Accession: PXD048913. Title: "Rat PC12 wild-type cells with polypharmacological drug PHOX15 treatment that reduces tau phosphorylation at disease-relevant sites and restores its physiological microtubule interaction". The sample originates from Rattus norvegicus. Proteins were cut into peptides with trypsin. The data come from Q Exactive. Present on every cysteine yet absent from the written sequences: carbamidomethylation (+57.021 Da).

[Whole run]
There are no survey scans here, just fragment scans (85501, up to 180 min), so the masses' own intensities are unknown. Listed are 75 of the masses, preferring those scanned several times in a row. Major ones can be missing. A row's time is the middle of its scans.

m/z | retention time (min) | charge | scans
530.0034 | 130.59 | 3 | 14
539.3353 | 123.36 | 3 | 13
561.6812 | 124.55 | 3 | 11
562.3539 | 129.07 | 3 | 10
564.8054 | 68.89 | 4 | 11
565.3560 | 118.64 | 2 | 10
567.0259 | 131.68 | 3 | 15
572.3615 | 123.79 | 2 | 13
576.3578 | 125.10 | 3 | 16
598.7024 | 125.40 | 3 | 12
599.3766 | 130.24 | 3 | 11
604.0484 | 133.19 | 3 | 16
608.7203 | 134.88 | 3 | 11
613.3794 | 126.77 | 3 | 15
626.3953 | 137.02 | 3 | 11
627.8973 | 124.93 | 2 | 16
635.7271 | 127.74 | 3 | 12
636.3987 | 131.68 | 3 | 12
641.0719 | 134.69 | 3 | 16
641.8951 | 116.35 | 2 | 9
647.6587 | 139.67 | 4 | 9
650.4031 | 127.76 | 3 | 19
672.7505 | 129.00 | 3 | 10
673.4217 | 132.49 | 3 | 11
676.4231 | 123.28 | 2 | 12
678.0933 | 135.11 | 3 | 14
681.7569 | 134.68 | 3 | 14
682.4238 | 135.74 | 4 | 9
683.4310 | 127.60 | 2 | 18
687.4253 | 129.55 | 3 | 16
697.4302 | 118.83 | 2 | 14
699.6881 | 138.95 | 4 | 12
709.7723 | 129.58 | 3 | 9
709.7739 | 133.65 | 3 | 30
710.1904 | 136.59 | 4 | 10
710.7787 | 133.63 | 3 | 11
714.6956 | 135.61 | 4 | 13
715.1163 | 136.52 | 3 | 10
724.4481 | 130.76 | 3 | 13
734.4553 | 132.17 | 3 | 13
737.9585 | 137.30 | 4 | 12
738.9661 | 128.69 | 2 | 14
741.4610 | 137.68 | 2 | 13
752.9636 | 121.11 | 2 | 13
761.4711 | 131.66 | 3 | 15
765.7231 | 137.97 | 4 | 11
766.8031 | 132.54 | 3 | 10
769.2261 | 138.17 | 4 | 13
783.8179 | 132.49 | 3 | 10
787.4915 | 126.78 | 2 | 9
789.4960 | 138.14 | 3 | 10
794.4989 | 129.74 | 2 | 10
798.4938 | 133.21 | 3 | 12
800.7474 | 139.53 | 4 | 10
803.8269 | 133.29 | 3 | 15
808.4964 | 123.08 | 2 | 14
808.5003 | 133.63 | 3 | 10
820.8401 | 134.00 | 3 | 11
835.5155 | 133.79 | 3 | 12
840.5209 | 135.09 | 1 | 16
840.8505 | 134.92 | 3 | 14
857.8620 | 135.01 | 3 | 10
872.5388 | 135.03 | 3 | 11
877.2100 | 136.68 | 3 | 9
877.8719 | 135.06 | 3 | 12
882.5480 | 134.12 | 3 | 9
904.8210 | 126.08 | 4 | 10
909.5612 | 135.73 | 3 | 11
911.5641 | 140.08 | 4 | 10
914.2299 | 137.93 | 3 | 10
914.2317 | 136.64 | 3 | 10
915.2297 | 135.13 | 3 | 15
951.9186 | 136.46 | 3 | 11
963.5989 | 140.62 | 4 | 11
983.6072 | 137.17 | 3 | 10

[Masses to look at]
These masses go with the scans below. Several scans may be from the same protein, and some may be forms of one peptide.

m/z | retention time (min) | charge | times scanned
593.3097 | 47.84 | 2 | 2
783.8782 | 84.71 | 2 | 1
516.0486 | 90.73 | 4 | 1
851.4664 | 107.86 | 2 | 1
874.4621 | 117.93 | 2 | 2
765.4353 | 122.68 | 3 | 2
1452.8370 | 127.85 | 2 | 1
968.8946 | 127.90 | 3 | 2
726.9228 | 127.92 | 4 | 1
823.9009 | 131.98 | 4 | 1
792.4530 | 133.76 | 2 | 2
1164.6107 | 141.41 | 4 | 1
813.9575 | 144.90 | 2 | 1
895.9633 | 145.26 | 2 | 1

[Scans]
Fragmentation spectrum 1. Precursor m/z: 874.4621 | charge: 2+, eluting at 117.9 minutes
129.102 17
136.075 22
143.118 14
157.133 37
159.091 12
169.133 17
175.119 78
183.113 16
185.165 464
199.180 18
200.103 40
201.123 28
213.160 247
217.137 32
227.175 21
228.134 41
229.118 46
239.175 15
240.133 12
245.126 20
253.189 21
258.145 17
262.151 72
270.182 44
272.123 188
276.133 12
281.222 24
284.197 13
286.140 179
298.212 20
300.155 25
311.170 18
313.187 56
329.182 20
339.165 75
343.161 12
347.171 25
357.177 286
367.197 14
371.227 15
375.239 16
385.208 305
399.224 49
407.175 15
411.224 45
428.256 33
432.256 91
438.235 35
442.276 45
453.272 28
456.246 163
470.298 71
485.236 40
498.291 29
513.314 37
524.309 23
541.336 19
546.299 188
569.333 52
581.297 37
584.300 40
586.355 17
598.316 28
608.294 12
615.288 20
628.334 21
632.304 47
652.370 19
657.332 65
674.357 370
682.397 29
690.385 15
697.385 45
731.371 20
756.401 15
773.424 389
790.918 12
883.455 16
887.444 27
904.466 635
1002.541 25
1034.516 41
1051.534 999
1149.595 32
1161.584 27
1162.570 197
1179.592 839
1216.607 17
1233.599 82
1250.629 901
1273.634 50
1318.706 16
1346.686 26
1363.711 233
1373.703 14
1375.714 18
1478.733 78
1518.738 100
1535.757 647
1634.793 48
Putative IDs:
1. IVGDLAQFMVQNGLSR | 99%
Source protein: Pyruvate carboxylase, mitochondrial (Pc, P52873)
Ion assignments:
- 175.119: y1
- 183.113: LS-H2O internal
- 185.165: a2
- 200.103: AQ internal
- 201.123: LS internal
- 213.160: b2
- 228.134: VQ internal
- 229.118: DL internal
- 240.133: GLS-H2O internal
- 245.126: y2-NH3
- 258.145: GLS internal
- 262.151: y2
- 270.182: b3
- 272.123: VGD internal
- 276.133: QF internal
- 286.140: GDL internal
- 300.155: DLA internal
- 313.187: LAQ internal
- 347.171: AQF internal
- 357.177: GDLA internal
- 367.197: b4-H2O
- 375.239: y3
- 385.208: b4
- 407.175: QFM internal
- 432.256: y4
- 470.298: a5
- 498.291: b5
- 541.336: a6
- 546.299: y5
- 569.333: b6
- 581.297: y10-H2O 2+
- 657.332: y6-NH3
- 674.357: y6
- 697.385: b7
- 756.401: y7-NH3
- 773.424: y7
- 887.444: y8-NH3
- 904.466: y8
- 1034.516: y9-NH3
- 1051.534: y9
- 1161.584: y10-H2O
- 1162.570: y10-NH3
- 1179.592: y10
- 1233.599: y11-NH3
- 1250.629: y11
- 1346.686: y12-NH3
- 1363.711: y12
- 1478.733: y13
- 1518.738: y14-NH3
- 1535.757: y14

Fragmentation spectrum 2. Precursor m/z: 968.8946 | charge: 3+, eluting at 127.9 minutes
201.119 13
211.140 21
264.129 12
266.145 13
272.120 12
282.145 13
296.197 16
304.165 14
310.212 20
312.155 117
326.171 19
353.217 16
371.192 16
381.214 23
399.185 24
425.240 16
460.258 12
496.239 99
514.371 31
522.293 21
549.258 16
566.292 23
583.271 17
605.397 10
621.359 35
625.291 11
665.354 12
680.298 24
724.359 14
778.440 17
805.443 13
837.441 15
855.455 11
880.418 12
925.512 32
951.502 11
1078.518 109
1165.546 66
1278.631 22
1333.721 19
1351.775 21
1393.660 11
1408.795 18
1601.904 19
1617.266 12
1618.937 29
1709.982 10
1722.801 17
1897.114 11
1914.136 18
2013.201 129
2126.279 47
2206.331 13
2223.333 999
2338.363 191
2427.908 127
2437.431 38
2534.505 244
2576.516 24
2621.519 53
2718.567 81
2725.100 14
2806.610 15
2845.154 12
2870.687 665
Putative IDs:
1. VSPSPVDPIVPVVPIGPPPAGFRDILLR | 90%
Source protein: Pyruvate carboxylase, mitochondrial (Pc, P52873)
Ion assignments:
- 282.145: PSP internal
- 296.197: VPV internal
- 310.212: PIV internal
- 312.155: PVD internal
- 326.171: DPI internal
- 371.192: b4
- 381.214: PSPV internal
- 399.185: SPVD internal
- 425.240: VDPI internal
- 496.239: PSPVD internal
- 514.371: y4
- 522.293: PVDPI internal
- 605.397: PIVPVV internal
- 621.359: PVDPIV internal
- 1351.775: y12
- 1408.795: y13
- 1601.904: y15-NH3
- 1618.937: y15
- 1897.114: y18-NH3
- 1914.136: y18
- 2013.201: y19
- 2126.279: y20
- 2223.333: y21
- 2338.363: y22
- 2437.431: y23
- 2534.505: y24
- 2621.519: y25
- 2718.567: y26

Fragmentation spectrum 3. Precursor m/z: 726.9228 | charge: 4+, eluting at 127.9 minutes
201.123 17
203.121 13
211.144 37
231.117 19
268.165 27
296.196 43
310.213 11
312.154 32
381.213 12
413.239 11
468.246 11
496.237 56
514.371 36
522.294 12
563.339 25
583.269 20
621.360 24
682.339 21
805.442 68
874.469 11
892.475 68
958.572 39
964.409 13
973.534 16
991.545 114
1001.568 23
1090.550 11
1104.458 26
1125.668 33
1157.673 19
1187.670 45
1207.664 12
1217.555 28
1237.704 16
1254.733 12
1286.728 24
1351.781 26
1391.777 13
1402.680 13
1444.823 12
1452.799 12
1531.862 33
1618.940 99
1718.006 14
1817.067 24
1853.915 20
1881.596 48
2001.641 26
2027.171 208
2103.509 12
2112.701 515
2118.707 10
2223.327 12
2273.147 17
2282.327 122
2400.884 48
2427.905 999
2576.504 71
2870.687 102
Same neutral mass as scan 2, at another charge and at about the same time. Recurring here: that scan's y4, y12, y15 and y21.
Putative IDs:
1. VSPSPVDPIVPVVPIGPPPAGFRDILLR | 90%
Source protein: Pyruvate carboxylase, mitochondrial (Pc, P52873)
Ion assignments:
- 468.246: b5
- 514.371: y4
- 522.294: y9-NH3 2+
- 682.339: b7
- 874.469: b9-H2O
- 892.475: b9
- 973.534: b10-H2O
- 991.545: b10
- 1157.673: y10
- 1187.670: b12
- 1237.704: y11-NH3
- 1254.733: y11
- 1286.728: b13
- 1351.781: y12
- 1391.777: y13-NH3
- 1618.940: y15
- 1718.006: y16
- 1817.067: y17
- 2223.327: y21

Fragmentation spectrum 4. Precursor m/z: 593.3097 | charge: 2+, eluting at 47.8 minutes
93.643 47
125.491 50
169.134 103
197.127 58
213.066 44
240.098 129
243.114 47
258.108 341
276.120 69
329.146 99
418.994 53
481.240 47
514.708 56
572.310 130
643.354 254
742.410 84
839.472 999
Putative IDs:
1. SSTAPVASPNVR | 90%
Source protein: Pyruvate carboxylase, mitochondrial (Pc, P52873)
Ion assignments:
- 169.134: PV-CO internal
- 197.127: PV internal
- 258.108: b3-H2O
- 276.120: b3
- 329.146: b4-H2O
- 572.310: y5
- 643.354: y6
- 742.410: y7
- 839.472: y8

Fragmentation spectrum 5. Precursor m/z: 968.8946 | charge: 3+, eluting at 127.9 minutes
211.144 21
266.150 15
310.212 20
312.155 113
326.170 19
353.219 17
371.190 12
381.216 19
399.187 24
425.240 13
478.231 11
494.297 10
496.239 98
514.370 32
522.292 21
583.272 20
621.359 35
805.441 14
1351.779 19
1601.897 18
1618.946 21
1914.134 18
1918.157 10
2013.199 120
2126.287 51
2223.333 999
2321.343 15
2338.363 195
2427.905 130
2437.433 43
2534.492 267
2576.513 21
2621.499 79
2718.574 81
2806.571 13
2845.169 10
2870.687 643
The same precursor as scan 2 and at about the same time. Shared peaks include scan 2's y19, y20, y21, y22, y23, y24, y25 and y26.
Putative IDs:
1. VSPSPVDPIVPVVPIGPPPAGFRDILLR | 90%
Source protein: Pyruvate carboxylase, mitochondrial (Pc, P52873)
Ion assignments:
- 211.144: PI internal
- 266.150: b3-H2O
- 310.212: PIV internal
- 312.155: PVD internal
- 326.170: DPI internal
- 371.190: b4
- 381.216: PSPV internal
- 399.187: SPVD internal
- 425.240: VDPI internal
- 496.239: PSPVD internal
- 514.370: y4
- 522.292: PVDPI internal
- 621.359: PVDPIV internal
- 1351.779: y12
- 1618.946: y15
- 1914.134: y18
- 2013.199: y19
- 2126.287: y20
- 2223.333: y21
- 2321.343: y22-NH3
- 2338.363: y22
- 2437.433: y23
- 2534.492: y24
- 2621.499: y25
- 2718.574: y26

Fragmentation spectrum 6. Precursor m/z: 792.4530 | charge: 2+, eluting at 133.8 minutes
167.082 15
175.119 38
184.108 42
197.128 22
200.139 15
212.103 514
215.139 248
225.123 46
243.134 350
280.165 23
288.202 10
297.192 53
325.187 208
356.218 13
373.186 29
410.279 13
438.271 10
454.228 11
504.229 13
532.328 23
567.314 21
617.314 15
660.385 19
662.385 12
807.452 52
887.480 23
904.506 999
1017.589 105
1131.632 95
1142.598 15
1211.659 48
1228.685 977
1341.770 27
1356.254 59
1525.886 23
Putative IDs:
1. ELIPNIPFQMLLR | 99%
Source protein: Pyruvate carboxylase, mitochondrial (Pc, P52873)
Ion assignments:
- 175.119: y1
- 184.108: PN-CO internal
- 212.103: PN internal
- 215.139: a2
- 225.123: b2-H2O
- 243.134: b2
- 288.202: y2
- 325.187: IPN internal
- 356.218: b3
- 373.186: PFQ internal
- 438.271: LIPN internal
- 504.229: PFQM internal
- 532.328: y4
- 567.314: b5
- 617.314: PFQML internal
- 660.385: y5
- 662.385: b6-H2O
- 807.452: y6
- 887.480: y7-NH3
- 904.506: y7
- 1017.589: y8
- 1131.632: y9
- 1211.659: y10-NH3
- 1228.685: y10
- 1341.770: y11

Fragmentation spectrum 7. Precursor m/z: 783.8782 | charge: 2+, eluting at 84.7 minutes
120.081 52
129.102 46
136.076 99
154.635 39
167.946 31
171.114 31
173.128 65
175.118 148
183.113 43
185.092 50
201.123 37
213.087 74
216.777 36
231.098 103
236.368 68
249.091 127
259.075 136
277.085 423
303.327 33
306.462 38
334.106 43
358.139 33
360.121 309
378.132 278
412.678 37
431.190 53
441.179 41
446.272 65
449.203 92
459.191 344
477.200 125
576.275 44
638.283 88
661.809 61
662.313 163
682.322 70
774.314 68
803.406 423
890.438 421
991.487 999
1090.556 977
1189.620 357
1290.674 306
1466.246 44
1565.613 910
Putative IDs:
1. M[Oxidation]ETVVTSPMEGTIR | 99%
Source protein: Pyruvate carboxylase, mitochondrial (Pc, P52873)
Ion assignments:
- 173.128: TV-CO internal
- 175.118: y1
- 183.113: TV-H2O internal
- 185.092: SP internal
- 201.123: TV internal
- 213.087: b2-CH4SO
- 231.098: ET internal
- 249.091: a2
- 259.075: b2-H2O
- 277.085: b2
- 360.121: b3-H2O
- 378.132: b3
- 446.272: y4
- 449.203: a4
- 459.191: b4-H2O
- 477.200: b4
- 803.406: y7
- 890.438: y8
- 991.487: y9
- 1090.556: y10
- 1189.620: y11
- 1290.674: y12

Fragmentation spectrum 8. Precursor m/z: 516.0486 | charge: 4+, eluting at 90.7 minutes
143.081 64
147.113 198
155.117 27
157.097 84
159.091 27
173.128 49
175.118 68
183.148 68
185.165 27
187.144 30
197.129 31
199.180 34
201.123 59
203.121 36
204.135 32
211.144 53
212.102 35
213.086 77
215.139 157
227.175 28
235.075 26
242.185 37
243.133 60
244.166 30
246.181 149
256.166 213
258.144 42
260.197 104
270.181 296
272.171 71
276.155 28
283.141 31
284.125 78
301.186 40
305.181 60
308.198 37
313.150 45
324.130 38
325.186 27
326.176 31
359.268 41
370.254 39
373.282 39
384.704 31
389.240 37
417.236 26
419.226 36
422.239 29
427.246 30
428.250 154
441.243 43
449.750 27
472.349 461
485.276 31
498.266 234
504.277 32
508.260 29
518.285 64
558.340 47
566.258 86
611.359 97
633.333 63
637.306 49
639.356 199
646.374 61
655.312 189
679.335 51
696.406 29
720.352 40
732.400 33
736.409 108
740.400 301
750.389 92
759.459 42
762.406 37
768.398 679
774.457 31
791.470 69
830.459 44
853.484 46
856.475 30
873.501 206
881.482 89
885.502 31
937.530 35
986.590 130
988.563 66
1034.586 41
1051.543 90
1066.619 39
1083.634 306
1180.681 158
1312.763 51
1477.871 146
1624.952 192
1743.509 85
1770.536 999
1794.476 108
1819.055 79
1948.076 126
Putative IDs:
1. IEGRPGASLPPLNLKELEK | 99%
Source protein: Pyruvate carboxylase, mitochondrial (Pc, P52873)
Ion assignments:
- 147.113: y1
- 215.139: a2
- 243.133: b2
- 258.144: y2-H2O
- 276.155: y2
- 308.198: LPP internal
- 313.150: PGAS internal
- 325.186: PLN internal
- 384.704: b8 2+
- 389.240: y3
- 422.239: PPLN internal
- 428.250: y7-H2O 2+
- 441.243: b9 2+
- 485.276: y8-NH3 2+
- 518.285: y4
- 646.374: y5
- 740.400: a8
- 750.389: b8-H2O
- 759.459: y6
- 768.398: b8
- 853.484: a9
- 856.475: y7-NH3
- 873.501: y7
- 881.482: b9
- 986.590: y8
- 1066.619: y9-NH3
- 1083.634: y9
- 1180.681: y10
- 1819.055: y17
- 1948.076: y18

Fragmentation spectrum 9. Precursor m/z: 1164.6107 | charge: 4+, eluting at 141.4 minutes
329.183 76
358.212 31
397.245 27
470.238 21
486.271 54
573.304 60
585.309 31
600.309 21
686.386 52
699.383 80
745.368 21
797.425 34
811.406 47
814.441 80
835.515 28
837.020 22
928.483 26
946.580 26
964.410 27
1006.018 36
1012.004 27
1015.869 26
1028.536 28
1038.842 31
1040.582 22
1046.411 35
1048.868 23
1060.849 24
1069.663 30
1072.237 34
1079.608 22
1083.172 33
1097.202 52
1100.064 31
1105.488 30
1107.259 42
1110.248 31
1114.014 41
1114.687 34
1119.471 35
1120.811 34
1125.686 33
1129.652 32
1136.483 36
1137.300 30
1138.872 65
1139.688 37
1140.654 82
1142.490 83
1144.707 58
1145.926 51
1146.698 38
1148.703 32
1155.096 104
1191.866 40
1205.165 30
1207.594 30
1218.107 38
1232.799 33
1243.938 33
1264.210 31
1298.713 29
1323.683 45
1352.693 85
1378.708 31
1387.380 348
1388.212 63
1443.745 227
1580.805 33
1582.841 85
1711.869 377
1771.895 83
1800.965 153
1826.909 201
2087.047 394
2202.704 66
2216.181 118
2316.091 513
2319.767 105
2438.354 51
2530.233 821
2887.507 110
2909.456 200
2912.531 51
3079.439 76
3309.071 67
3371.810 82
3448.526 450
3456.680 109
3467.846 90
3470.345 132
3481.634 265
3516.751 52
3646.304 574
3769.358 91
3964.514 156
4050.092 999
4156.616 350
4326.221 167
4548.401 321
Putative IDs:
1. TNIPFLQNVLNNQQFLAGIVDTQFIDENPELFQLRPAQNR | 90%
Source protein: Pyruvate carboxylase, mitochondrial (Pc, P52873)
Ion assignments:
- 329.183: b3
- 358.212: IPF internal
- 470.238: LNNQ internal
- 486.271: PFLQ internal
- 573.304: b5
- 585.309: y5
- 600.309: PFLQN internal
- 686.386: b6
- 699.383: PFLQNV internal
- 797.425: b7-NH3
- 814.441: b7
- 928.483: b8
- 1140.654: b10
- 1207.594: y20-NH3 2+
- 1582.841: y13
- 1711.869: y14
- 1771.895: b15
- 1826.909: y15
- 2087.047: y17
- 2530.233: y21

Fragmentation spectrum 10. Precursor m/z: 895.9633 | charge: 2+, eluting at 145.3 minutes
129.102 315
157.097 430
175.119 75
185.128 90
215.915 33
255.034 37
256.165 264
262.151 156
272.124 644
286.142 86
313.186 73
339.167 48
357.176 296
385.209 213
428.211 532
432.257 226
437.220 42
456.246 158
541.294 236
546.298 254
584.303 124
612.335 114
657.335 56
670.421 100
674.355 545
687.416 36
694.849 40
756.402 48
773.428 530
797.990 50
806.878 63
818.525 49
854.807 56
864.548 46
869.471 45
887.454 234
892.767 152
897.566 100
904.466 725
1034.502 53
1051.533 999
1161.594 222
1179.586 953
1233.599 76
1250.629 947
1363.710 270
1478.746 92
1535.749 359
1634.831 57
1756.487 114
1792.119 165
Compared with scan 1, this peptide measures about 43.00 Da heavier. The peaks in common include that scan's y7, y8, y9, y10, y11, y12, y13 and y14. Moved by the same mass: that scan's b2 to 256.165, b3 to 313.186, b4 to 428.211, b5 to 541.294, b6 to 612.335.
Putative IDs:
1. [Carbamyl]-IVGDLAQFMVQNGLSR | 90%
Source protein: Pyruvate carboxylase, mitochondrial (Pc, P52873)
Ion assignments:
- 129.102: a1
- 157.097: b1
- 175.119: y1
- 185.128: LA internal
- 256.165: b2
- 262.151: y2
- 272.124: VGD internal
- 313.186: b3
- 357.176: GDLA internal
- 385.209: VGDL internal
- 428.211: b4
- 432.257: y4
- 541.294: b5
- 546.298: y5
- 612.335: b6
- 657.335: y6-NH3
- 674.355: y6
- 756.402: y7-NH3
- 773.428: y7
- 887.454: b8
- 904.466: y8
- 1034.502: y9-NH3
- 1051.533: y9
- 1161.594: y10-H2O
- 1179.586: y10
- 1233.599: y11-NH3
- 1250.629: y11
- 1363.710: y12
- 1478.746: y13
- 1535.749: y14
- 1634.831: y15

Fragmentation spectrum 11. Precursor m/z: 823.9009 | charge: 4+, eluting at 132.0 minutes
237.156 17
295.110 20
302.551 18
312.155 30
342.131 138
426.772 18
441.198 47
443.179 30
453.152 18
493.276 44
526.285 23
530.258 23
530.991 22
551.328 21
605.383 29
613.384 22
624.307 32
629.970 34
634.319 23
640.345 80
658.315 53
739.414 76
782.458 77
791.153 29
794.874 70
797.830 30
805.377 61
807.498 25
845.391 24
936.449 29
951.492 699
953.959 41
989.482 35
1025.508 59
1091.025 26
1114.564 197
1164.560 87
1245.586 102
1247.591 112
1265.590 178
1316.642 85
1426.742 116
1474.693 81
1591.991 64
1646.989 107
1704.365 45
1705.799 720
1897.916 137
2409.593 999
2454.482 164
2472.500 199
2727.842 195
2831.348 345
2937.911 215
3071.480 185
Putative IDs:
1. DLIDRHGEEVTPEDVLSAAMYPDVFAQFK | 90%
Source protein: Pyruvate carboxylase, mitochondrial (Pc, P52873)
Ion assignments:
- 295.110: MY internal
- 312.155: PDV internal
- 342.131: PED internal
- 441.198: PEDV internal
- 443.179: TPED internal
- 493.276: y4
- 530.258: PDVFA internal
- 624.307: b11-H2O 2+
- 640.345: y5
- 658.315: PDVFAQ internal
- 739.414: y6
- 794.874: b14-H2O 2+
- 936.449: b8
- 951.492: y8
- 1114.564: y9
- 1164.560: b10
- 1245.586: y10
- 1247.591: b11-H2O
- 1265.590: b11
- 1316.642: y11
- 1474.693: y13
- 1705.799: b15

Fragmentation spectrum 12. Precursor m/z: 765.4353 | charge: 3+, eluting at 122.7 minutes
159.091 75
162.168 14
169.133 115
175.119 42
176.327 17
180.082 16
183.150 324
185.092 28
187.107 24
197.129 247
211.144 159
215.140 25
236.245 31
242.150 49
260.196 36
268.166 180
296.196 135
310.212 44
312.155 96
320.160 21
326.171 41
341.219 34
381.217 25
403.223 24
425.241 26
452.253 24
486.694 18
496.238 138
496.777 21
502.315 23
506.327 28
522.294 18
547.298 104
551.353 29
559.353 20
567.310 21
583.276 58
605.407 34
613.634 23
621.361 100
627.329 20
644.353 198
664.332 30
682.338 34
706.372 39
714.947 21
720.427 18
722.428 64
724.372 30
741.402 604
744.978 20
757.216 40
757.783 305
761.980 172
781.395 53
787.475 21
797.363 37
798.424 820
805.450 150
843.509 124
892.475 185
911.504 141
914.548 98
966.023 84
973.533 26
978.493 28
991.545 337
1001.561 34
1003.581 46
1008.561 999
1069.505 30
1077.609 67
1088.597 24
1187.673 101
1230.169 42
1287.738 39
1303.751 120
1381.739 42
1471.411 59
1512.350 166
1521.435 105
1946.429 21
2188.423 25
Relative to scan 2, this peptide measures about 610.38 Da lighter. Shifted by that mass: that scan's y12 to 741.402 (y7 here), y13 to 798.424 (y8 here), y15 to 1008.561 (y10 here), y18 to 1303.751 (y13 here).
Putative IDs:
1. VSPSPVDPIVPVVPIGPPPAGFR | 99%
Source protein: Pyruvate carboxylase, mitochondrial (Pc, P52873)
Ion assignments:
- 169.133: PV-CO internal
- 175.119: y1
- 183.150: PI-CO internal
- 185.092: SP internal
- 187.107: b2
- 197.129: PV internal
- 211.144: PI internal
- 268.166: PIG internal
- 296.196: VPV internal
- 310.212: PIV internal
- 312.155: PVD internal
- 326.171: DPI internal
- 425.241: VDPI internal
- 496.238: PSPVD internal
- 522.294: PVDPI internal
- 547.298: y5
- 567.310: b6
- 621.361: PVDPIV internal
- 627.329: y6-NH3
- 644.353: y6
- 664.332: b7-H2O
- 682.338: b7
- 724.372: y7-NH3
- 741.402: y7
- 781.395: y8-NH3
- 798.424: y8
- 892.475: b9
- 911.504: y9
- 973.533: b10-H2O
- 991.545: b10
- 1008.561: y10
- 1088.597: b11
- 1187.673: b12
- 1303.751: y13

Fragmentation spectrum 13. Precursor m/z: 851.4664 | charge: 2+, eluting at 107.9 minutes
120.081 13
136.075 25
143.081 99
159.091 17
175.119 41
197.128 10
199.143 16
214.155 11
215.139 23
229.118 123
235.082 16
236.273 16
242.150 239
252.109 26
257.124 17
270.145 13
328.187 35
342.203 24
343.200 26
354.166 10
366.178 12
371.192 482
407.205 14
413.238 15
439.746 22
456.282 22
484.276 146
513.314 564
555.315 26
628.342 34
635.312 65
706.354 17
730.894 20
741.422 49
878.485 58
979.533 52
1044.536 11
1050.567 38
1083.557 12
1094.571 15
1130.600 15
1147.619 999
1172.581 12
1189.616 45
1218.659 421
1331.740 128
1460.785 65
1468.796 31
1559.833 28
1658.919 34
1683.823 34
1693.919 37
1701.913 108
Putative IDs:
1. [Carbamyl]-VVEIAPATHLDPQLR | 85%
Source protein: Pyruvate carboxylase, mitochondrial (Pc, P52873)
Ion assignments:
- 143.081: b1
- 175.119: y1
- 214.155: a2
- 229.118: VE internal
- 242.150: b2
- 270.145: PAT internal
- 342.203: VEI internal
- 343.200: a3
- 366.178: HLD internal
- 371.192: b3
- 407.205: PATH internal
- 413.238: VEIA internal
- 439.746: y7 2+
- 456.282: a4
- 484.276: b4
- 513.314: y4
- 555.315: b5
- 628.342: y5
- 635.312: PATHLD internal
- 730.894: y13 2+
- 741.422: y6
- 878.485: y7
- 979.533: y8
- 1050.567: y9
- 1130.600: y10-NH3
- 1147.619: y10
- 1189.616: b11
- 1218.659: y11
- 1331.740: y12
- 1460.785: y13

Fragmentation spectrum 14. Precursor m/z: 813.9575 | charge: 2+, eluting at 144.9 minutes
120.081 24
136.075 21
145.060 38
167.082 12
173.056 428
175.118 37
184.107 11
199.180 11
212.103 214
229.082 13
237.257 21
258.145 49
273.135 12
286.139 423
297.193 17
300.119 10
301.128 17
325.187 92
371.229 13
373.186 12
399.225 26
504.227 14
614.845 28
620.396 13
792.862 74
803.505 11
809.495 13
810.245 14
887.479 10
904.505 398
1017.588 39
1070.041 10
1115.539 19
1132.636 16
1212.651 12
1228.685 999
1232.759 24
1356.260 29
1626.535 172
Relative to scan 6, the neutral mass is about 43.01 Da heavier. The peaks in common include scan 6's y1, y7, y8 and y10. Moved by the same mass: that scan's b2 to 286.139, b3 to 399.225.
Putative IDs:
1. [Carbamyl]-ELIPNIPFQMLLR | 90%
Source protein: Pyruvate carboxylase, mitochondrial (Pc, P52873)
Ion assignments:
- 120.081: imm. F
- 145.060: a1
- 173.056: b1
- 175.118: y1
- 184.107: PN-CO internal
- 212.103: PN internal
- 258.145: a2
- 286.139: b2
- 325.187: IPN internal
- 371.229: a3
- 373.186: PFQ internal
- 399.225: b3
- 504.227: PFQM internal
- 614.845: y10 2+
- 887.479: y7-NH3
- 904.505: y7
- 1017.588: y8
- 1228.685: y10

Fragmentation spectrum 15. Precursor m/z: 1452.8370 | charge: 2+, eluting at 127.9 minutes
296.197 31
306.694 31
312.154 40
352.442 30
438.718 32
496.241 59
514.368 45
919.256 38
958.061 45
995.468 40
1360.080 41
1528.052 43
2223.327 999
Putative IDs:
1. VSPSPVDPIVPVVPIGPPPAGFRDILLR | 60%
Source protein: Pyruvate carboxylase, mitochondrial (Pc, P52873), if the peptide is right
Ion assignments:
- 296.197: VPV internal
- 312.154: PVD internal
- 496.241: PSPVD internal
- 514.368: y4
- 2223.327: y21

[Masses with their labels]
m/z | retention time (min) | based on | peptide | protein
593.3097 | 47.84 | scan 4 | SSTAPVASPNVR | Pc
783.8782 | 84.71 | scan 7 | M[Oxidation]ETVVTSPMEGTIR | Pc
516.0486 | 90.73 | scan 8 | IEGRPGASLPPLNLKELEK | Pc
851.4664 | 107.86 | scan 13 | [Carbamyl]-VVEIAPATHLDPQLR | Pc
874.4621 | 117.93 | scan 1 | IVGDLAQFMVQNGLSR | Pc
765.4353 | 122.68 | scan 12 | VSPSPVDPIVPVVPIGPPPAGFR | Pc
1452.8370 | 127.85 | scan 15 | VSPSPVDPIVPVVPIGPPPAGFRDILLR (uncertain) | Pc, if the peptide is right
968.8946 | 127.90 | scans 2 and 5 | VSPSPVDPIVPVVPIGPPPAGFRDILLR | Pc
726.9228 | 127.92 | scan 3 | VSPSPVDPIVPVVPIGPPPAGFRDILLR | Pc
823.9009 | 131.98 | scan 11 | DLIDRHGEEVTPEDVLSAAMYPDVFAQFK | Pc
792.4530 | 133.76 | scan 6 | ELIPNIPFQMLLR | Pc
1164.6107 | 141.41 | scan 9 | TNIPFLQNVLNNQQFLAGIVDTQFIDENPELFQLRPAQNR | Pc
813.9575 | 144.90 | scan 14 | [Carbamyl]-ELIPNIPFQMLLR | Pc
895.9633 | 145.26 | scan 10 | [Carbamyl]-IVGDLAQFMVQNGLSR | Pc

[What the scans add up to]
- Scans 1, 2, 3, 4, 5, 6, 7, 8, 9, 10, 11, 12, 13 and 14: 10 peptides of Pyruvate carboxylase, mitochondrial (Pc, P52873). These scans cover residues 19-30, 274-288, 457-496, 520-547, 632-644, 913-928, 974-1021 and 1145-1158 of its 1178 residues. Scan 15 may belong here too.